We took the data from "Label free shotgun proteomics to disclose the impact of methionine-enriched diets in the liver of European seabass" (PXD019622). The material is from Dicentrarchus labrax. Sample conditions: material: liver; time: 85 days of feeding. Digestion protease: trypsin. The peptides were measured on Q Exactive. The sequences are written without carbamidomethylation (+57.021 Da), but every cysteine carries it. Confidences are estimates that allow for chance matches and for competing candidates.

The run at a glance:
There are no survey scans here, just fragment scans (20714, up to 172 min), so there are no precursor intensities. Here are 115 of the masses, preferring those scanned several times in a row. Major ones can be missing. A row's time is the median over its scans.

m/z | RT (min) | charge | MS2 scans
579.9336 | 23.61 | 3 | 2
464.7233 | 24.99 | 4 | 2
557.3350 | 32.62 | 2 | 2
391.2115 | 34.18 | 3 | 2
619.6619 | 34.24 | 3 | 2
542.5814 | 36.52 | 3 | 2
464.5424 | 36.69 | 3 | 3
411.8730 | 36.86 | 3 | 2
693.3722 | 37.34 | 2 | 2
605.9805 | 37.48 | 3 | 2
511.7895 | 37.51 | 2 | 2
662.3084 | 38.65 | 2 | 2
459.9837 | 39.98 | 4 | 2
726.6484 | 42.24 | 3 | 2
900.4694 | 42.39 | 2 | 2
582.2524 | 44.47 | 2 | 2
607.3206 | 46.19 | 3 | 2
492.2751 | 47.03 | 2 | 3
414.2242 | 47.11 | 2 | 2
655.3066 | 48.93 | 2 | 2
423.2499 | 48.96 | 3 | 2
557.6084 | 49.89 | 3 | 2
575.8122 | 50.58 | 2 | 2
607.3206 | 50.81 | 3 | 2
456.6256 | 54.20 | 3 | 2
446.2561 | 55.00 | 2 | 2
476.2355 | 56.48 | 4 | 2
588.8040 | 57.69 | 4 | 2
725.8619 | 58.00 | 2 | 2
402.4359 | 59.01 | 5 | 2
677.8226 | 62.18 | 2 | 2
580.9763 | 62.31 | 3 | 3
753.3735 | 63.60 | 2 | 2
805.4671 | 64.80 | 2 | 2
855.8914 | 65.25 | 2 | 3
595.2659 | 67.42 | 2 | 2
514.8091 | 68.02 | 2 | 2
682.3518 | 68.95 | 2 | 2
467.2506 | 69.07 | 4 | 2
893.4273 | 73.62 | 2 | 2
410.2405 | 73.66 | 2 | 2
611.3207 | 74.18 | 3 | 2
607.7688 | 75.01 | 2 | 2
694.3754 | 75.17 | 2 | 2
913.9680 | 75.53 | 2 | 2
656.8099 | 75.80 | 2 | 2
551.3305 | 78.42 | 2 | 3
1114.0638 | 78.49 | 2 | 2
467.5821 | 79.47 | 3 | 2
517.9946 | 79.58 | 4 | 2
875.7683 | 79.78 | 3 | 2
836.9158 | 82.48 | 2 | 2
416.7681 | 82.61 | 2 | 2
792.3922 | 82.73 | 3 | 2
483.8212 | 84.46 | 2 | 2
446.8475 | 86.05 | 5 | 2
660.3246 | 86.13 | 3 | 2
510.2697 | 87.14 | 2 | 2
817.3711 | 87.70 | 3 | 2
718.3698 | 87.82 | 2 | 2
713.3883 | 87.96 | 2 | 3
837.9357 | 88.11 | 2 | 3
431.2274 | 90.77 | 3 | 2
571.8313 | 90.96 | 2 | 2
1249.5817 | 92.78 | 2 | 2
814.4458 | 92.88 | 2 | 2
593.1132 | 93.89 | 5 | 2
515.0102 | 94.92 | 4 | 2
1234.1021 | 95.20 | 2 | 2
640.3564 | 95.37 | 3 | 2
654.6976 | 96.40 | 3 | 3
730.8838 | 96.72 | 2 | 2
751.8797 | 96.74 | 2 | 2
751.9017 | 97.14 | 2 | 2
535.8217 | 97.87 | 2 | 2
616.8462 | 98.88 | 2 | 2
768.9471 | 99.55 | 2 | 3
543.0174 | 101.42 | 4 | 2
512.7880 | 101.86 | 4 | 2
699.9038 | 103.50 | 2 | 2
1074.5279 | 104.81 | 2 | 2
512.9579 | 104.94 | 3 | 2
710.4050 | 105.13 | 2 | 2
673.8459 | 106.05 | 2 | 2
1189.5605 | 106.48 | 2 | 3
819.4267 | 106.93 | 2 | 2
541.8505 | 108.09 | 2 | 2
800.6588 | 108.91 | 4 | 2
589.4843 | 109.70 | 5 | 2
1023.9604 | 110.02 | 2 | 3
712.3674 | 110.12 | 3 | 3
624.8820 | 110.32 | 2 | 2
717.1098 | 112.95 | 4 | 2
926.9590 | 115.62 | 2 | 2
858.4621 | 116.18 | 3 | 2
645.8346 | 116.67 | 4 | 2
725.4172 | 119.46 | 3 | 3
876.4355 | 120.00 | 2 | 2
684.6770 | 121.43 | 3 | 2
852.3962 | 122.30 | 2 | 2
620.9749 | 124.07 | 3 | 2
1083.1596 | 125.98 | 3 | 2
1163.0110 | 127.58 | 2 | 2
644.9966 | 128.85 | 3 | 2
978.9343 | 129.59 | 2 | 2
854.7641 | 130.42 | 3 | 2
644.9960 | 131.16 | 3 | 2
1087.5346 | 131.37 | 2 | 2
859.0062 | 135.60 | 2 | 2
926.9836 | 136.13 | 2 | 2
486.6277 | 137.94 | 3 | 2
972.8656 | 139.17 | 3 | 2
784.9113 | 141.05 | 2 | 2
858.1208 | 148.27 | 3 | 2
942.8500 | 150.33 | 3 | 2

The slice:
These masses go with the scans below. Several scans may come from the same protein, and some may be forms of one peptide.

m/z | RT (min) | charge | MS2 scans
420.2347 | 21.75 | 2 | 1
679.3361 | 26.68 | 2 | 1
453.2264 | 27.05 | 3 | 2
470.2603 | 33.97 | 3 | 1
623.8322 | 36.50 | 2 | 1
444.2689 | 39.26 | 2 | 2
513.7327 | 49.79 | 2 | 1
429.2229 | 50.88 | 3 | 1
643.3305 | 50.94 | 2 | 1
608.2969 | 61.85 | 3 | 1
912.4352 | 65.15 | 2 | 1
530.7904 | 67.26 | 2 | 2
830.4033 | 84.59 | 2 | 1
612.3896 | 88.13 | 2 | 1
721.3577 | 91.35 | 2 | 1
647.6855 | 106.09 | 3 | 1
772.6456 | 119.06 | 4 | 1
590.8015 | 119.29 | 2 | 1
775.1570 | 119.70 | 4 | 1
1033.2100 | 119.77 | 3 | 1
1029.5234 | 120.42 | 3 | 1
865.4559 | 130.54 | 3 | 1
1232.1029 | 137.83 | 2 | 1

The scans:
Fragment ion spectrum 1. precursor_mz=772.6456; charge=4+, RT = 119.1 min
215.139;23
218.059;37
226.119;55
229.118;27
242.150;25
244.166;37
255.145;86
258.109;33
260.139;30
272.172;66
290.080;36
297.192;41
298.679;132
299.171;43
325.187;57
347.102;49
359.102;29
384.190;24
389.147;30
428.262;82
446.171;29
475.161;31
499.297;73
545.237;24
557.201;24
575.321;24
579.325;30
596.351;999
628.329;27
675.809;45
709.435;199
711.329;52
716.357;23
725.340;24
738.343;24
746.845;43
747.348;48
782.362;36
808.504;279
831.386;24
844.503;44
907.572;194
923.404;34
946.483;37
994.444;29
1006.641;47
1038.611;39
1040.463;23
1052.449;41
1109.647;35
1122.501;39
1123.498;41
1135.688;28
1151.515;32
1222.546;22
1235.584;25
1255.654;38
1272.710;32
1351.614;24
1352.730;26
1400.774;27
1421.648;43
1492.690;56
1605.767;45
Peak identities:
y(2) +PR 272.172
y(4) +GV 428.262
y(5) +A 499.297
y(6) +P 596.351
y(6)^2 298.679
y(7) +I 709.435
y(8) +V 808.504
y(9) +V 907.572
y(10) +V 1006.641
y(11) +E 1135.688
y(13) +GC 1352.730
b(3) +AQV 299.171
b(7) 725.340
b(8) +G 782.362
b(10) +PD 994.444
b(11) +Q 1122.501
b(12) +L 1235.584
b(13)^2 +D 675.809
b(14) +A 1421.648
b(14)^2 711.329
b(15) +A 1492.690
b(15)^2 746.845
b(16) +L 1605.767
b(20)^2 1040.463
y(2)-NH3 255.145
y(6)-NH3 579.325
int GC 218.059
int PAG 226.119
int LD 229.118
int QL 242.150
int DAA 258.109
int CE 290.080
int PAGV 325.187
int GCE 347.102
int CEV 389.147
int GCEV 446.171
int QGCE 475.161
b(15)^2 M+1 747.348
b(11) M+1 1123.498
Matches: {"AQVTGHMGPDQLDAALQGCEVVVIPAGVPR isolated at M+2": "almost certain"}
Protein: Malate dehydrogenase (A0A8C4I617)

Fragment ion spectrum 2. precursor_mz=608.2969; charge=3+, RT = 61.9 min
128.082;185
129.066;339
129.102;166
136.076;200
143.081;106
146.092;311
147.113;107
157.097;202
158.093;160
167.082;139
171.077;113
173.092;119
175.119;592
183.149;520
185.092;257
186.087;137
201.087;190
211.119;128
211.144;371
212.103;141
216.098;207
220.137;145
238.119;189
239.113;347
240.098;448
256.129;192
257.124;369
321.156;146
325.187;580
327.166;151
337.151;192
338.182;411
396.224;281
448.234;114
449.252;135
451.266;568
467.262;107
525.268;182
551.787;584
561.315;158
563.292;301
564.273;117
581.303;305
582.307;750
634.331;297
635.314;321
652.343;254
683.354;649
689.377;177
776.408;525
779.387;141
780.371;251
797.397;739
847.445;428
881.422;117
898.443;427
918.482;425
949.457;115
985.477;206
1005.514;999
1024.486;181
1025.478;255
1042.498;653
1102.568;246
Peak identities:
y(1) +R 175.119
y(2) +Y 338.182
y(3) +L 451.266
y(4) +M 582.307
y(5) +T 683.354
y(6) +N 797.397
y(7) +T 898.443
y(8) +S 985.477
y(9) +G 1042.498
b(2) +QQ 257.124
b(4) +PL 467.262
b(5) +N 581.303
b(6) +A 652.343
y(1)-NH3 158.093
y(2)-NH3 321.156
y(6)-H2O 779.387
y(6)-NH3 780.371
y(7)-NH3 881.422
y(9)-H2O 1024.486
y(9)-NH3 1025.478
b(2)-H2O 239.113
b(2)-NH3 240.098
b(3)-NH3 337.151
b(4)-H2O 449.252
b(5)-H2O 563.292
b(5)-NH3 564.273
b(6)-H2O 634.331
b(6)-NH3 635.314
int AE-CO 173.092
int NA 186.087
int AE 201.087
int TN 216.098
int PLN 325.187
int PLNA 396.224
int PLNAE 525.268
Y immonium 136.076
Matches: {"QQPLNAEGSTNTMLYR": "almost certain"}
Protein: Multifunctional fusion protein (A0A8P4G655)
Likely also present: IPSAASQLCLR/2 at m/z 608.33, with b(2) 211.144, y(3) 448.234, y(4) 561.315, y(5) 689.377, y(6) 776.408, y(7) 847.445, y(8) 918.482, y(9) 1005.514, y(10) 1102.568

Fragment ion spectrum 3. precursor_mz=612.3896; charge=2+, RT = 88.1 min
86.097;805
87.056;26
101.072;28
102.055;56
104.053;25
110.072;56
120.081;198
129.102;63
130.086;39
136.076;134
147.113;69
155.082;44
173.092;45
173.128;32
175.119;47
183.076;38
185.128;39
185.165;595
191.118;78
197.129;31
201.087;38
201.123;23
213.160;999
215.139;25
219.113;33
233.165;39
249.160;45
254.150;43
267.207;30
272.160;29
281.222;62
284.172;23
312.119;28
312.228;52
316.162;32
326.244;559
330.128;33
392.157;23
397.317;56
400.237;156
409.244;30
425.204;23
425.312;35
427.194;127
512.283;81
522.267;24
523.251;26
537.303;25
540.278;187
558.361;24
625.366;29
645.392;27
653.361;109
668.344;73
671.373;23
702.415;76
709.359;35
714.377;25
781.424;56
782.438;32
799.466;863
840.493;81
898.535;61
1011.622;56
Peak identities:
y(1) +K 147.113
y(5) 558.361
y(6) +S 645.392
y(7) +G 702.415
y(8) +P 799.466
y(8)^2 400.237
y(9) +V 898.535
y(10) +L 1011.622
b(2) +LV 213.160
b(3) +L 326.244
b(4) +V 425.312
y(1)-H2O 129.102
y(1)-NH3 130.086
y(8)-NH3 782.438
a(2) 185.165
a(4) 397.317
int PG 155.082
int VP 197.129
int VPG 254.150
int VLV 312.228
int PGSGQ 427.194
int PGSGQI 540.278
L/I immonium 86.097
Q immonium 101.072
Matches: {"LVLVPGSGQIIK": "almost certain"}
Protein: ATP-binding cassette sub-family D member 3 (abcd3a, A0A8C4HLA8)

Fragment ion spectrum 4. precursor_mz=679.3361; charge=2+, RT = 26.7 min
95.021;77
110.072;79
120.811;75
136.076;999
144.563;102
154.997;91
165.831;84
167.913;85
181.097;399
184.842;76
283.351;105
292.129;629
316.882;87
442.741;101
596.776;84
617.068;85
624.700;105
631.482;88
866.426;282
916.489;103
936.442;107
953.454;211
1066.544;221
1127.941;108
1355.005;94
Peak identities:
y(7) 866.426
y(8) +S 953.454
y(9) +L 1066.544
b(2) +YQ 292.129
y(8)-NH3 936.442
H immonium 110.072
Y immonium 136.076
Matches: {"YQLSPFNHSHK": "highly likely"}
Protein: Multifunctional fusion protein (A0A8P4G655)

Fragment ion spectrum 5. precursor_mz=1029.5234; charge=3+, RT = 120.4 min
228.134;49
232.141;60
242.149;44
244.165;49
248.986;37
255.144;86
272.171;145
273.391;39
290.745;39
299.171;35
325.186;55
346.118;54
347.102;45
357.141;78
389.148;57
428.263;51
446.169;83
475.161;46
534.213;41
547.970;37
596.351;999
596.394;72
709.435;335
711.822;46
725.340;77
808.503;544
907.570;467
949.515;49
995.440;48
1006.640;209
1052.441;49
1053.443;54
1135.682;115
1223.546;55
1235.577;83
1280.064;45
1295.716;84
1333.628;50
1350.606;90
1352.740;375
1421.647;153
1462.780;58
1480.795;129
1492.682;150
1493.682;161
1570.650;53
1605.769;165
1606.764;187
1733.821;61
Peak identities:
y(2) +PR 272.171
y(4) +GV 428.263
y(6) +PA 596.351
y(7) +I 709.435
y(8) +V 808.503
y(9) +V 907.570
y(10) +V 1006.640
y(11) +E 1135.682
y(12) +C 1295.716
y(13) +G 1352.740
y(14) +Q 1480.795
b(3) +AQV 299.171
b(7) 725.340
b(12) 1235.577
b(13) +D 1350.606
b(14) +A 1421.647
b(15) +A 1492.682
b(16) +L 1605.769
b(17) +Q 1733.821
y(2)-NH3 255.144
y(14)-H2O 1462.780
int QV 228.134
int QL 242.149
int PAGV 325.186
int QGC 346.118
int GCE 347.102
int CEV 389.148
int GCEV 446.169
int QGCE 475.161
b(15) M+1 1493.682
b(16) M+1 1606.764
Matches: {"AQVTGHMGPDQLDAALQGCEVVVIPAGVPR isolated at M+1": "almost certain"}
Protein: Malate dehydrogenase (A0A8C4I617)

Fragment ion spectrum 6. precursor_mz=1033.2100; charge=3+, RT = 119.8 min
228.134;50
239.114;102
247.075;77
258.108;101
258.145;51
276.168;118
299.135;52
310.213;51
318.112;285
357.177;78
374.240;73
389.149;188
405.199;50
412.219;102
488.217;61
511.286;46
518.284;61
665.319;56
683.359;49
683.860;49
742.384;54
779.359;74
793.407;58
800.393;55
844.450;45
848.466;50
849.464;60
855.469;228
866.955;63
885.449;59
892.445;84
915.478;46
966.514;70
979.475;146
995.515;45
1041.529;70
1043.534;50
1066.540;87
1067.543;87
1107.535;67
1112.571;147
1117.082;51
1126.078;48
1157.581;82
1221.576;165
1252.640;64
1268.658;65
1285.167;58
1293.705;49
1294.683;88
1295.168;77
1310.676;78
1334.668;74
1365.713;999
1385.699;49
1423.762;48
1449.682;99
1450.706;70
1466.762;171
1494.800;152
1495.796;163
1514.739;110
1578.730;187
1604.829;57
Peak identities:
y(2) +TR 276.168
y(6) 742.384
y(7) +L 855.469
y(9) +AD 1041.529
y(10) +A 1112.571
y(12) +GV 1268.658
y(13) +P 1365.713
y(13)^2 683.359
y(14) +T 1466.762
b(3) +NSP 299.135
b(4) +L 412.219
b(5) +V 511.286
b(8) +SHL 848.466
b(12) 1310.676
b(13) +I 1423.762
b(14) +A 1494.800
b(16)^2 +HT 866.955
b(17)^2 +P 915.478
y(15)-H2O^2 793.407
y(24)-H2O^2 1285.167
int GVA 228.134
int HT 239.114
int AAD 258.108
int PLV 310.213
int VAAD 357.177
y(13)^2 M+1 683.860
b(14) M+1 1495.796
Matches: {"NSPLVSHLSLFDIAHTPGVAADLSHIETR": "almost certain"}
Protein: Malate dehydrogenase (A0A8C4I617)

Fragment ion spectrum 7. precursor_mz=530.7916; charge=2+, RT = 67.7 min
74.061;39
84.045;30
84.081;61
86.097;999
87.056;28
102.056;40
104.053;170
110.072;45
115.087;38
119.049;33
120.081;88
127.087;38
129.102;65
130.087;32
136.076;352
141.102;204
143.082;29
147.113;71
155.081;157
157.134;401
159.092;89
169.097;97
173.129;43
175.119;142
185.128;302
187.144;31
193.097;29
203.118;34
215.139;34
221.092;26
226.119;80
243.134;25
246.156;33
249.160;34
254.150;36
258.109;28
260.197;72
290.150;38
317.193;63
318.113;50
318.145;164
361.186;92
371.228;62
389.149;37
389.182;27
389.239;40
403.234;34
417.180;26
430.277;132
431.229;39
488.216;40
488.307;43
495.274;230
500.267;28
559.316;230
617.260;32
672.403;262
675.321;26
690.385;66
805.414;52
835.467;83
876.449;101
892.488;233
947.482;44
Peak identities:
y(1) +R 175.119
y(2) +A 246.156
y(3) +A 317.193
y(4) +L 430.277
y(5) +E 559.316
y(6) +L 672.403
y(7) +Y 835.467
y(8) +G 892.488
y(9)^2 +P 495.274
b(2) +AP 169.097
b(3) +G 226.119
b(4) +Y 389.182
a(2) 141.102
a(4) 361.186
int AA-CO 115.087
int PG-CO 127.087
int AA 143.082
int PG 155.081
int LA-CO 157.134
int LA 185.128
int GY-CO 193.097
int LE-CO 215.139
int GY 221.092
int LE 243.134
int PGY 318.145
int PGYL 431.229
E-H2O immonium 84.045
L/I immonium 86.097
E immonium 102.056
Y immonium 136.076
Matches: {"APGYLELAAR": "almost certain"}
Protein: Acyl-CoA dehydrogenase family member 11 (A0A8C4HCT3)

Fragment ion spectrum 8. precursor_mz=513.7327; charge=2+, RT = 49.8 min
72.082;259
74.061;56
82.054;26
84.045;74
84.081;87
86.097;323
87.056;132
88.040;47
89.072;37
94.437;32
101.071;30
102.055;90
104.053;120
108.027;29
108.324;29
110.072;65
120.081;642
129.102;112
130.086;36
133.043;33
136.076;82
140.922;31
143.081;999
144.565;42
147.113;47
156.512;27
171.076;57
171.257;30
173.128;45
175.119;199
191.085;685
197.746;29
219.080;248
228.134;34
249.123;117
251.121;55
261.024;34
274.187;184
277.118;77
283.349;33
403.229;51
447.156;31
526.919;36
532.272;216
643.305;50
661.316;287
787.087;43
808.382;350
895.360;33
Peak identities:
y(1) +R 175.119
y(2) +V 274.187
y(3) +E 403.229
y(4) +E 532.272
y(5) +E 661.316
y(6) +F 808.382
b(2) +SM 219.080
y(5)-H2O 643.305
a(2) 191.085
int FE-CO 249.123
int FE 277.118
V immonium 72.082
E-H2O immonium 84.045
E immonium 102.055
M immonium 104.053
F immonium 120.081
Matches: {"SMFEEEVR": "almost certain"}
Protein: Lamin B2 (lmnb2, A0A8C4HKN0)

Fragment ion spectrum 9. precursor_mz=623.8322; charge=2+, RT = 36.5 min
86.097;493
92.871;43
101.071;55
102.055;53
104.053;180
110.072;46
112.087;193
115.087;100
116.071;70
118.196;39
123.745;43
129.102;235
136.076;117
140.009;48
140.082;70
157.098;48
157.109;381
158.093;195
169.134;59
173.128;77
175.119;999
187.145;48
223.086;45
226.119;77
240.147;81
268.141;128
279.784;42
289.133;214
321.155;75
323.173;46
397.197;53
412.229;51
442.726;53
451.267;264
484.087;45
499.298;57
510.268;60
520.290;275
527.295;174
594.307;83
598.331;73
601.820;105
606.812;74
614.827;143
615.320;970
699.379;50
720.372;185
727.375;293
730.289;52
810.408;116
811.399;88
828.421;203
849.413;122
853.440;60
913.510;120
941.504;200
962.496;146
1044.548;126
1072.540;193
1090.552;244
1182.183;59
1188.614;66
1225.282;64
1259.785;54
Peak identities:
y(1) +R 175.119
y(4) +TLM 520.290
y(6) +AE 720.372
y(7) +E 849.413
y(8) +L 962.496
y(9) +Q 1090.552
b(4) 527.295
b(5) +A 598.331
b(6) +E 727.375
b(7) +T 828.421
b(8) +L 941.504
b(9) +M 1072.540
y(1)-H2O 157.109
y(1)-NH3 158.093
y(2)-NH3 289.133
b(2)-NH3 268.141
b(4)-NH3 510.268
b(7)-H2O 810.408
b(7)-NH3 811.399
a(4) 499.298
a(6) 699.379
a(8) 913.510
a(9) 1044.548
p-H2O^2 614.827
p-NH3^2 615.320
L/I immonium 86.097
Q immonium 101.071
E immonium 102.055
M immonium 104.053
R-NH3 immonium 112.087
Matches: {"RQLEAETLMR": "almost certain"}
Protein: Lamin B2 (lmnb2, A0A8C4HKN0)

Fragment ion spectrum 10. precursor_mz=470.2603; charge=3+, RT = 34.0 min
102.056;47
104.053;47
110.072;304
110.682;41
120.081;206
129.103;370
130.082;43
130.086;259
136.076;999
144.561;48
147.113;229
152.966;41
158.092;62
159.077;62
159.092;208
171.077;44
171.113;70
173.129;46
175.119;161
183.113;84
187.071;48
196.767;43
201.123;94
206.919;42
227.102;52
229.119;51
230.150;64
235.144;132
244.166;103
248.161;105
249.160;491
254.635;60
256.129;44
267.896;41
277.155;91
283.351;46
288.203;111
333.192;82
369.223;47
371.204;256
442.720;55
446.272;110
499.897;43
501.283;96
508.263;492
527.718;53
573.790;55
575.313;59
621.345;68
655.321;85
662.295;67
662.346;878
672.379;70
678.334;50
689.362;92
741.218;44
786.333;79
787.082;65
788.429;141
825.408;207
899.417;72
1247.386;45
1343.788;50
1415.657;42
Peak identities:
y(1) +K 147.113
y(2) +W 333.192
y(4) +PA 501.283
y(6) +TS 689.362
y(7) +V 788.429
b(3) +RVD 371.204
b(4) +H 508.263
b(4)^2 254.635
b(5) +I 621.345
y(1)-H2O 129.103
y(1)-NH3 130.086
int SPA 256.129
H immonium 110.072
W immonium 159.092
Matches: {"RVDHIVTSPAWK": "almost certain"}
Protein: Acyl-CoA dehydrogenase family member 11 (A0A8C4HCT3)
Likely also present: LYSESLAR/2 at m/z 469.75, with y(1) 175.119, b(2) 277.155, y(4) 446.272, y(5) 575.313, y(6) 662.346, y(7) 825.408

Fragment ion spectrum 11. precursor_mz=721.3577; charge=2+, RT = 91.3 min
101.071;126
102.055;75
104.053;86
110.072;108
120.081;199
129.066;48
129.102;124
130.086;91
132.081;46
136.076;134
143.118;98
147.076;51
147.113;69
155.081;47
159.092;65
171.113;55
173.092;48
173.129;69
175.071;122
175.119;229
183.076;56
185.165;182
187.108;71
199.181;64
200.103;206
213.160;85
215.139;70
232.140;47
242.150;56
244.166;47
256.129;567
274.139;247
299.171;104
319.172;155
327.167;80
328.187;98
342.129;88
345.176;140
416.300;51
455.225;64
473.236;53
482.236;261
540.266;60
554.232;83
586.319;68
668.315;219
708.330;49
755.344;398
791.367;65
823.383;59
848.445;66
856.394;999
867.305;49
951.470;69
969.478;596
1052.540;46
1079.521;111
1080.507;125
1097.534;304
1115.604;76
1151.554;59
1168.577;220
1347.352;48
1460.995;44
Peak identities:
y(1) +R 175.119
y(2) +G 232.140
y(3) +S 319.172
y(4) +Y 482.236
y(5) +W 668.315
y(6) +S 755.344
y(7) +T 856.394
y(8) +L 969.478
y(9) +Q 1097.534
y(10) +A 1168.577
b(2) +SS 175.071
b(3) +V 274.139
b(4) +A 345.176
b(5) +Q 473.236
b(6) +L 586.319
y(8)-H2O 951.470
y(9)-H2O 1079.521
y(9)-NH3 1080.507
y(9)-H2O^2 540.266
y(10)-NH3 1151.554
b(3)-H2O 256.129
b(4)-H2O 327.167
b(5)-H2O 455.225
a(2) 147.076
int VA-CO 143.118
int VA 171.113
int SV 187.108
int AQ 200.103
int LT 215.139
int QL 242.150
int VAQ 299.171
Q immonium 101.071
Y immonium 136.076
W immonium 159.092
Matches: {"SSVAQLTSWYSGR": "almost certain"}
Protein: HBS1-like protein (A0A8C4E673)

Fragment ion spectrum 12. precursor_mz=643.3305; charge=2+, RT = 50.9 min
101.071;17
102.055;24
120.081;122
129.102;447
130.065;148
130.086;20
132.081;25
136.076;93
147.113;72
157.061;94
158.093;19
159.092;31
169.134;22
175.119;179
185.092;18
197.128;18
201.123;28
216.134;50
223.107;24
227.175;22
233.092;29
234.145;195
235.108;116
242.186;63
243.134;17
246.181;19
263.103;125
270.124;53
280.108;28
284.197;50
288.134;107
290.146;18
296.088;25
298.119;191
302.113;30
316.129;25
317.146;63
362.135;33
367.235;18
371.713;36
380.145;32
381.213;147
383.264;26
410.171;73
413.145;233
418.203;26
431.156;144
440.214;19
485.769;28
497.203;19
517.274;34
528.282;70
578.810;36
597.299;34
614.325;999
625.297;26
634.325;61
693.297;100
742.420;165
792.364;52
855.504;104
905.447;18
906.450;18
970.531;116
Peak identities:
y(1) +R 175.119
y(2) +D 290.146
y(3) +Q 418.203
y(4) +V 517.274
y(5) +P 614.325
y(6) +K 742.420
y(6)^2 371.713
y(7) +L 855.504
y(8) +D 970.531
y(8)^2 485.769
y(9)^2 +W 578.810
b(2) +EW 316.129
b(3) +D 431.156
y(1)-NH3 158.093
y(5)-NH3 597.299
b(2)-H2O 298.119
b(3)-H2O 413.145
a(1) 102.055
a(2) 288.134
p-H2O^2 634.325
int PV-CO 169.134
int PV 197.128
int LK 242.186
int WD 302.113
int PVQD 440.214
Q immonium 101.071
W immonium 159.092
Matches: {"EWDLKPVQDR": "almost certain"}
Protein: Multifunctional fusion protein (A0A8P4G655)

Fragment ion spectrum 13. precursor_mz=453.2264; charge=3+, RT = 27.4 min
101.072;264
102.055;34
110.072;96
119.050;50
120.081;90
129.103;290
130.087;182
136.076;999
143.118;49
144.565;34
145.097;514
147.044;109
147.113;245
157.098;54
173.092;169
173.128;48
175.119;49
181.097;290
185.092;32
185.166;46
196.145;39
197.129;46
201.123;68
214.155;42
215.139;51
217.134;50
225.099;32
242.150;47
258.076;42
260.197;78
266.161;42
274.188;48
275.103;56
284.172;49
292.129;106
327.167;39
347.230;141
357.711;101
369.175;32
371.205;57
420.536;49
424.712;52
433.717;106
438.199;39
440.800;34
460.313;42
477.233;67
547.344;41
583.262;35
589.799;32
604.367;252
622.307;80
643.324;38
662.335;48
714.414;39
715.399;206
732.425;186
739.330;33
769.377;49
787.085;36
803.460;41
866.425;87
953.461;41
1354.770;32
Same neutral mass as scan 4, at another charge. The peaks in common include scan 4's b(2), y(7) and y(8).
Peak identities:
y(1) +K 147.113
y(2) +H 284.172
y(3) +S 371.205
y(5) +NH 622.307
y(6) +F 769.377
y(7) +P 866.425
y(7)^2 433.717
y(8) +S 953.461
y(8)^2 477.233
b(2) +YQ 292.129
y(1)-H2O 129.103
y(1)-NH3 130.087
y(2)-H2O 266.161
y(7)-H2O^2 424.712
b(2)-NH3 275.103
int PFNHS 583.262
Q immonium 101.072
H immonium 110.072
F immonium 120.081
Y immonium 136.076
Matches: {"YQLSPFNHSHK": "almost certain"}
Protein: Multifunctional fusion protein (A0A8P4G655)

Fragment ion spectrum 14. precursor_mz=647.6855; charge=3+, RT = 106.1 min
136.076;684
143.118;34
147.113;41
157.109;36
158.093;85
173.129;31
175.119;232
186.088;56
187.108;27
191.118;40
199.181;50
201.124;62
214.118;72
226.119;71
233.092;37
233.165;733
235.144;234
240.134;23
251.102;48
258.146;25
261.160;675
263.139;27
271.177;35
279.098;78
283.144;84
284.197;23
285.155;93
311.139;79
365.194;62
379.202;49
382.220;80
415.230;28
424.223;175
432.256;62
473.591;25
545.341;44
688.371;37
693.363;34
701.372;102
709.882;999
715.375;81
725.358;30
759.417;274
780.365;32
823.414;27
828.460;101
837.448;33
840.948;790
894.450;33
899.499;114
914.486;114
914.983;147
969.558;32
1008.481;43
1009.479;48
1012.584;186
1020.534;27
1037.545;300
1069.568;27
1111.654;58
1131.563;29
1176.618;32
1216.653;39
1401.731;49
Peak identities:
y(1) +R 175.119
y(4) +GSL 432.256
y(5) +L 545.341
y(9) 1037.545
y(12)^2 +PQR 709.882
y(13)^2 +V 759.417
y(14)^2 +Y 840.948
y(15)^2 +F 914.486
b(2) +LF 261.160
b(3) +Y 424.223
y(1)-H2O 157.109
y(1)-NH3 158.093
y(2)-NH3 271.177
y(4)-NH3 415.230
y(10)-NH3 1176.618
y(12)-NH3 1401.731
y(12)-NH3^2 701.372
a(2) 233.165
int SL-CO 173.129
int SL 201.124
int PQ 226.119
int YV-CO 235.144
int LGS-H2O 240.134
int LGS 258.146
int YV 263.139
int FY-CO 283.144
int FY 311.139
int PQR 382.220
Y immonium 136.076
y(15)^2 M+1 914.983
Matches: {"LFYVPQRPYMTLGSLR": "almost certain"}
Protein: ATP-binding cassette sub-family D member 3 (abcd3a, A0A8C4HLA8)

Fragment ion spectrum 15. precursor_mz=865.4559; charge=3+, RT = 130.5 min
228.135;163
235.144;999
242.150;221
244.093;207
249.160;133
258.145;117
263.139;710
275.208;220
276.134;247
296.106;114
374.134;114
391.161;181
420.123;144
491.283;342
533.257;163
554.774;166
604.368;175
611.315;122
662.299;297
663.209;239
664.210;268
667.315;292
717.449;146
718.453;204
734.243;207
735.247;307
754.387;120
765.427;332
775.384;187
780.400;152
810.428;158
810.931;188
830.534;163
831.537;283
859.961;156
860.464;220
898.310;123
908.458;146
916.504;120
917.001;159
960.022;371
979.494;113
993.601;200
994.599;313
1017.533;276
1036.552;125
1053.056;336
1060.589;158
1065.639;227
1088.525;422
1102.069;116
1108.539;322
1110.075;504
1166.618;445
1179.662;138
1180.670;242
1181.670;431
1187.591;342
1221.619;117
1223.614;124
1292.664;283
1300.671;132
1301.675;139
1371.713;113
Peak identities:
y(6) 765.427
y(8) +RD 1036.552
y(13)^2 810.428
y(14)^2 +V 859.961
y(15)^2 +L 916.504
y(16)^2 +S 960.022
y(17)^2 +D 1017.533
y(18)^2 +A 1053.056
y(19)^2 +N 1110.075
y(20)^2 +L 1166.618
b(2) +VY 263.139
a(2) 235.144
y(13)^2 M+1 810.931
y(14)^2 M+1 860.464
y(15)^2 M+1 917.001
Matches: {"VYLNADSLVLNLQDRDSYNLLR": "highly likely"}
Protein: Prohibitin (A0A8C4DYI6)

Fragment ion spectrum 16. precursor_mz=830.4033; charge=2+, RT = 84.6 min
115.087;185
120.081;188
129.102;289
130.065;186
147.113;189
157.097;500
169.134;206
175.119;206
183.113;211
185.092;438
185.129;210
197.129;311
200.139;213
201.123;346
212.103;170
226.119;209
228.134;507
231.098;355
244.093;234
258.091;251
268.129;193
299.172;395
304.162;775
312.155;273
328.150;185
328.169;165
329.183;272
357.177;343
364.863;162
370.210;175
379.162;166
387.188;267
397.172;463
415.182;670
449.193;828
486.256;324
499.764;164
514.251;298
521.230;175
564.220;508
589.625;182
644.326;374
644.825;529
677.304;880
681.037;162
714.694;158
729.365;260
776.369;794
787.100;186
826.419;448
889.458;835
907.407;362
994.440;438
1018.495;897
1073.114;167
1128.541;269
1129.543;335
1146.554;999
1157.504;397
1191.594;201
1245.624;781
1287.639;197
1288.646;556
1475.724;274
Peak identities:
y(1) +R 175.119
y(3) +NC 449.193
y(4) +D 564.220
y(5) +L 677.304
y(6) +V 776.369
y(7) +L 889.458
y(8) +E 1018.495
y(9) +Q 1146.554
y(10) +V 1245.624
y(12) +TE 1475.724
b(2) +SP 185.092
b(4) +TE 415.182
b(5) +V 514.251
y(9)-H2O 1128.541
b(3)-H2O 268.129
b(4)-H2O 397.172
a(2) 157.097
a(4) 387.188
a(5) 486.256
int VQ-CO 200.139
int VQ 228.134
int TE 231.098
int PTE 328.150
y(9)-H2O M+1 1129.543
Matches: {"SPTEVQELVLDNCR": "almost certain"}
Protein: Acidic leucine-rich nuclear phosphoprotein 32 family member (LOC127359619, A0A8C4E3Q3)
Likely also present: GADIM(ox)YSGTIDCWR/2 at m/z 830.86, with b(3) 244.093, b(4) 357.177, y(3) 521.230, y(7) 907.407, y(8) 994.440, y(9) 1157.504

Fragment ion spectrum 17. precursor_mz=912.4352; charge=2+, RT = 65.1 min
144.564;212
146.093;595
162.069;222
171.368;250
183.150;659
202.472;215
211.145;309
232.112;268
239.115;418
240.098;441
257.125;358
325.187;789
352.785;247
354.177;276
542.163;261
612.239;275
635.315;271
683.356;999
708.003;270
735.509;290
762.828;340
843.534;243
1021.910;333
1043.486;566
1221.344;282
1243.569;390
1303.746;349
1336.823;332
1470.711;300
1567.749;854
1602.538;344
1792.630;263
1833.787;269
Compared with scan 2, the neutral mass is about 0.99 Da heavier. Shared peaks include scan 2's b(2) and y(5). Shifted by that mass: scan 2's y(9) to 1043.486.
Peak identities:
y(5) 683.356
y(9) 1043.486
y(11) +AE 1243.569
y(14) +PLN 1567.749
b(2) +QQ 257.125
b(3) +P 354.177
b(2)-H2O 239.115
b(2)-NH3 240.098
b(6)-NH3 635.315
int PLN 325.187
Matches: {"QQPLNAEGSTN(deam)TMLYR": "highly likely"}
Protein: Multifunctional fusion protein (A0A8P4G655)

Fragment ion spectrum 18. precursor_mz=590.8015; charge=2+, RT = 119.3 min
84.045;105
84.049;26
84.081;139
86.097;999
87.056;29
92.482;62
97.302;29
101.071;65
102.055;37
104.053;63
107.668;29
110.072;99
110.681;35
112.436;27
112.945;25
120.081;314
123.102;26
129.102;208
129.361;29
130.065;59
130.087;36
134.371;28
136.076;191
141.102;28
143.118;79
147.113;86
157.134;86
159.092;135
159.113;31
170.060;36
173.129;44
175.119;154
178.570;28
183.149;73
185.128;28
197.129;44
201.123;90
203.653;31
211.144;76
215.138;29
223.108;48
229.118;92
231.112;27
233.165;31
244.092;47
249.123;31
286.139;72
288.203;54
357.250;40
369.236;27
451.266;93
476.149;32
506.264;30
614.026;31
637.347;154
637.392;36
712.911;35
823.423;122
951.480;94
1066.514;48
Peak identities: none
Matches: unknown

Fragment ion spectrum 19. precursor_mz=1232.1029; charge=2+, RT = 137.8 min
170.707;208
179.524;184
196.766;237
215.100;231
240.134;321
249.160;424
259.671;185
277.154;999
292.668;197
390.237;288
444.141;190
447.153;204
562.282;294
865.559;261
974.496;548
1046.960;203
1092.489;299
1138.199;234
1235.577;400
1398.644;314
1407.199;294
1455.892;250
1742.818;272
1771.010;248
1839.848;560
Peak identities:
y(6) 562.282
y(10) 974.496
y(12) +TC 1235.577
y(13) +Y 1398.644
y(17) 1742.818
y(18) +P 1839.848
b(2) +LY 277.154
b(3) +I 390.237
a(2) 249.160
Matches: {"LYIFSPSSGLYTCPLAMTDGAAK": "highly likely"}
Protein: Acyl-CoA dehydrogenase family member 11 (A0A8C4HCT3)

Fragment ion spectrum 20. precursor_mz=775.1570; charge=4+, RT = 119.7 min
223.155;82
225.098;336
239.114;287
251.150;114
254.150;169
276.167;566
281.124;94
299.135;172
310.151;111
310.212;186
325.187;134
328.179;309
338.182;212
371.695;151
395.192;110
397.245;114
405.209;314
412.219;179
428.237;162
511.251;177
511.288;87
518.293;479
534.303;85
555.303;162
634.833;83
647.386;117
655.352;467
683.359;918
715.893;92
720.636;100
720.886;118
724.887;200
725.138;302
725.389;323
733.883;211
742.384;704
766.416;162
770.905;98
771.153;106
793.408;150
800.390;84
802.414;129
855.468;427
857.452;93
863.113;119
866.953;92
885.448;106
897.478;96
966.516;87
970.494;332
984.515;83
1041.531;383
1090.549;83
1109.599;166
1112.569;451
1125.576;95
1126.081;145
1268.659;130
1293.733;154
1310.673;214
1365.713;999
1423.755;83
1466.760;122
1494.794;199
Same neutral mass as scan 6, at another charge and at about the same time. Shared peaks include that scan's y(6), y(7), y(9), y(10), y(12), y(13), y(13)^2 and y(14).
Peak identities:
y(2) +TR 276.167
y(3) +E 405.209
y(4) +I 518.293
y(5) +H 655.352
y(5)^2 328.179
y(6) +S 742.384
y(6)^2 371.695
y(7) +L 855.468
y(7)^2 428.237
y(8) +D 970.494
y(9) +A 1041.531
y(10) +A 1112.569
y(12) +GV 1268.659
y(12)^2 634.833
y(13) +P 1365.713
y(13)^2 683.359
y(14) +T 1466.760
y(14)^2 733.883
y(15)^2 +H 802.414
y(21)^2 1125.576
y(24)^3 +SHL 863.113
y(27)^4 +PLV 724.887
b(3) +NSP 299.135
b(4) +L 412.219
b(5) +V 511.288
b(12) 1310.673
b(13) +I 1423.755
b(14) +A 1494.794
b(16)^2 +HT 866.953
y(15)-H2O^2 793.408
b(3)-H2O 281.124
b(4)-NH3 395.192
b(19)-H2O^2 984.515
p-NH3^4 770.905
int HL-CO 223.155
int SH 225.098
int HT 239.114
int HL 251.150
int PGV 254.150
int AHT 310.151
int PLV 310.212
int PGVA 325.187
int SHL 338.182
int SPLV 397.245
int PGVAAD 511.251
int PLVSH 534.303
int PLVSHL 647.386
y(27)^4 M+1 725.138
y(27)^4 M+2 725.389
p-NH3^4 M+1 771.153
y(21)^2 M+1 1126.081
Matches: {"NSPLVSHLSLFDIAHTPGVAADLSHIETR": "almost certain"}
Protein: Malate dehydrogenase (A0A8C4I617)

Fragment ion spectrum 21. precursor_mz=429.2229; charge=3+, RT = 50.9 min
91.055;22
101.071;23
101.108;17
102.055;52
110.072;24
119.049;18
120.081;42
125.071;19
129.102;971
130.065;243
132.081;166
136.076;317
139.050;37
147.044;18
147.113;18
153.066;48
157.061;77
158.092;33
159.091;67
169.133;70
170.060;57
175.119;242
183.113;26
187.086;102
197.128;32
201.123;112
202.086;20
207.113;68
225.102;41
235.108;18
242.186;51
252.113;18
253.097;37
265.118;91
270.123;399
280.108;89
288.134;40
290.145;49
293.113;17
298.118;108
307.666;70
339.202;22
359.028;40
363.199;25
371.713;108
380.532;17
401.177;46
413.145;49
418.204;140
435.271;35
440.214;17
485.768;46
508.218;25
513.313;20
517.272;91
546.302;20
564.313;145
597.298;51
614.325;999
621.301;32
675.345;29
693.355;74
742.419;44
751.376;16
Same neutral mass as scan 12, in a different charge state and at about the same time. Shared peaks include scan 12's y(1), y(2), y(3), y(4), y(5), y(6), y(6)^2 and y(8)^2.
Peak identities:
y(1) +R 175.119
y(2) +D 290.145
y(3) +Q 418.204
y(4) +V 517.272
y(5) +P 614.325
y(5)^2 307.666
y(6) +K 742.419
y(6)^2 371.713
y(8)^2 +DL 485.768
y(1)-NH3 158.092
y(3)-NH3 401.177
y(5)-NH3 597.298
y(6)-NH3^2 363.199
b(2)-H2O 298.118
b(3)-H2O 413.145
b(6)-H2O 751.376
a(1) 102.055
a(2) 288.134
int PVQD 440.214
Q immonium 101.071
K immonium 101.108
W immonium 159.091
Matches: {"EWDLKPVQDR": "almost certain"}
Protein: Multifunctional fusion protein (A0A8P4G655)

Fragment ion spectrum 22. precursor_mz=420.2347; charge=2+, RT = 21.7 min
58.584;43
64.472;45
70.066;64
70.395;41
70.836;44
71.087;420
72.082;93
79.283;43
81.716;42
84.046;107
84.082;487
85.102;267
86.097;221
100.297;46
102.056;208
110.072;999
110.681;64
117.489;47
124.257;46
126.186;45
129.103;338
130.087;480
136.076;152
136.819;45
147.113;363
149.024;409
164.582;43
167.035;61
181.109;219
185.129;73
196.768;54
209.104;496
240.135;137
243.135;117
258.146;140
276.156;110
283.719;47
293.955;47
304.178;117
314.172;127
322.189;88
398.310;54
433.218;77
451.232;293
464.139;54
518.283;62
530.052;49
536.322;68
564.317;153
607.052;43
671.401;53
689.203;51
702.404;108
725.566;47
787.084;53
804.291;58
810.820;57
Peak identities:
y(1) +K 147.113
y(2) +E 276.156
y(4) +EL 518.283
y(6) +AI 702.404
b(2) +HA 209.104
b(3) +I 322.189
b(4) +E 451.232
b(5) +L 564.317
y(1)-H2O 129.103
y(1)-NH3 130.087
y(2)-H2O 258.146
b(3)-H2O 304.178
b(4)-H2O 433.218
a(2) 181.109
a(5) 536.322
int AI 185.129
int IE 243.135
int AIE 314.172
E-H2O immonium 84.046
K-NH3 immonium 84.082
L/I immonium 86.097
E immonium 102.056
H immonium 110.072
Matches: {"HAIELEK": "almost certain"}
Protein: Multifunctional fusion protein (A0A8P4G655)

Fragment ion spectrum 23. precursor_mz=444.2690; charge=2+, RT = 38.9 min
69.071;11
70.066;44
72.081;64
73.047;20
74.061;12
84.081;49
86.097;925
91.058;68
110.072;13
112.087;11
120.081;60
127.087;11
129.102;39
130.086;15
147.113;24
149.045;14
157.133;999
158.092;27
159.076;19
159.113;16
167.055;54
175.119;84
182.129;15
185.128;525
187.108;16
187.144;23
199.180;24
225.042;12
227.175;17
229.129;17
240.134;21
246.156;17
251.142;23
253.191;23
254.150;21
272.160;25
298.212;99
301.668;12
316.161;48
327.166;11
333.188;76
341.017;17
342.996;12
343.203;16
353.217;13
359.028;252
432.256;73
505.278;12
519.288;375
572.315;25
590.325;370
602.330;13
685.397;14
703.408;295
Peak identities:
y(1) +R 175.119
y(2) +A 246.156
y(3) +S 333.188
y(4) +V 432.256
y(5) +S 519.288
y(6) +A 590.325
y(7) +L 703.408
b(2) +AI 185.128
b(3) +L 298.212
y(1)-NH3 158.092
y(2)-NH3 229.129
y(3)-NH3 316.161
y(5)-H2O^2 251.142
y(6)-H2O 572.315
y(7)-H2O 685.397
y(7)-H2O^2 343.203
a(2) 157.133
int AS 159.076
int SV-CO 159.113
int SV 187.108
int IL-CO 199.180
int IL 227.175
int LAS-H2O 254.150
int LAS 272.160
V immonium 72.081
L/I immonium 86.097
R-NH3 immonium 112.087
Matches: {"AILASVSAR": "almost certain"}
Protein: Multifunctional fusion protein (A0A8P4G655)

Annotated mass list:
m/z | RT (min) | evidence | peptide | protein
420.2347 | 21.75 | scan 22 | HAIELEK | Multifunctional fusion protein (A0A8P4G655)
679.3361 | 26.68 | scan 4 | YQLSPFNHSHK | Multifunctional fusion protein (A0A8P4G655)
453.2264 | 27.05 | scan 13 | YQLSPFNHSHK | Multifunctional fusion protein (A0A8P4G655)
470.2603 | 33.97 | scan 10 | RVDHIVTSPAWK | Acyl-CoA dehydrogenase family member 11 (A0A8C4HCT3)
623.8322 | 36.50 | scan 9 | RQLEAETLMR | lmnb2
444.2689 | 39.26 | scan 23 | AILASVSAR | Multifunctional fusion protein (A0A8P4G655)
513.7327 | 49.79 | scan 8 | SMFEEEVR | lmnb2
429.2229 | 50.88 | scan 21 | EWDLKPVQDR | Multifunctional fusion protein (A0A8P4G655)
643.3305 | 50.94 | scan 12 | EWDLKPVQDR | Multifunctional fusion protein (A0A8P4G655)
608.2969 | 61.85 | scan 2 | QQPLNAEGSTNTMLYR | Multifunctional fusion protein (A0A8P4G655)
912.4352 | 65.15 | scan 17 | QQPLNAEGSTN(deam)TMLYR | Multifunctional fusion protein (A0A8P4G655)
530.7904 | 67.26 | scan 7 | APGYLELAAR | Acyl-CoA dehydrogenase family member 11 (A0A8C4HCT3)
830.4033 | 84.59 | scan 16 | SPTEVQELVLDNCR | Acidic leucine-rich nuclear phosphoprotein 32 family member (A0A8C4E3Q3)
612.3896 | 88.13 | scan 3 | LVLVPGSGQIIK | abcd3a
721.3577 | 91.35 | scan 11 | SSVAQLTSWYSGR | HBS1-like protein (A0A8C4E673)
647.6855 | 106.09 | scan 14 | LFYVPQRPYMTLGSLR | abcd3a
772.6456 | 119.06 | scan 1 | AQVTGHMGPDQLDAALQGCEVVVIPAGVPR isolated at M+2 | Malate dehydrogenase (A0A8C4I617)
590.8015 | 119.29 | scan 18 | not assigned | -
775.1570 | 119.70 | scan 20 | NSPLVSHLSLFDIAHTPGVAADLSHIETR | Malate dehydrogenase (A0A8C4I617)
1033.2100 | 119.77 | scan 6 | NSPLVSHLSLFDIAHTPGVAADLSHIETR | Malate dehydrogenase (A0A8C4I617)
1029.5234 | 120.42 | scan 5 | AQVTGHMGPDQLDAALQGCEVVVIPAGVPR isolated at M+1 | Malate dehydrogenase (A0A8C4I617)
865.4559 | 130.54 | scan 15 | VYLNADSLVLNLQDRDSYNLLR | Prohibitin (A0A8C4DYI6)
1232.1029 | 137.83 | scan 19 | LYIFSPSSGLYTCPLAMTDGAAK | Acyl-CoA dehydrogenase family member 11 (A0A8C4HCT3)

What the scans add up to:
- Scans 1, 5, 6 and 20: 2 peptides of Malate dehydrogenase (A0A8C4I617). These scans cover residues 45-103 of its 192 residues.
- Scans 2, 4, 12, 13, 17, 21, 22 and 23: 5 peptides of Multifunctional fusion protein (A0A8P4G655). These scans cover residues 191-201, 216-224, 226-235 and 287-309 of its 674 residues.
- Scans 3 and 14: 2 peptides of ATP-binding cassette sub-family D member 3 (abcd3a, A0A8C4HLA8). These scans cover residues 424-435 and 505-520 of its 659 residues.
- Scans 7, 10 and 19: 3 peptides of Acyl-CoA dehydrogenase family member 11 (A0A8C4HCT3). These scans cover residues 126-137, 169-191 and 548-557 of its 625 residues.
- Scans 8 and 9: 2 peptides of Lamin B2 (lmnb2, A0A8C4HKN0). These scans cover residues 204-213 and 232-239 of its 631 residues.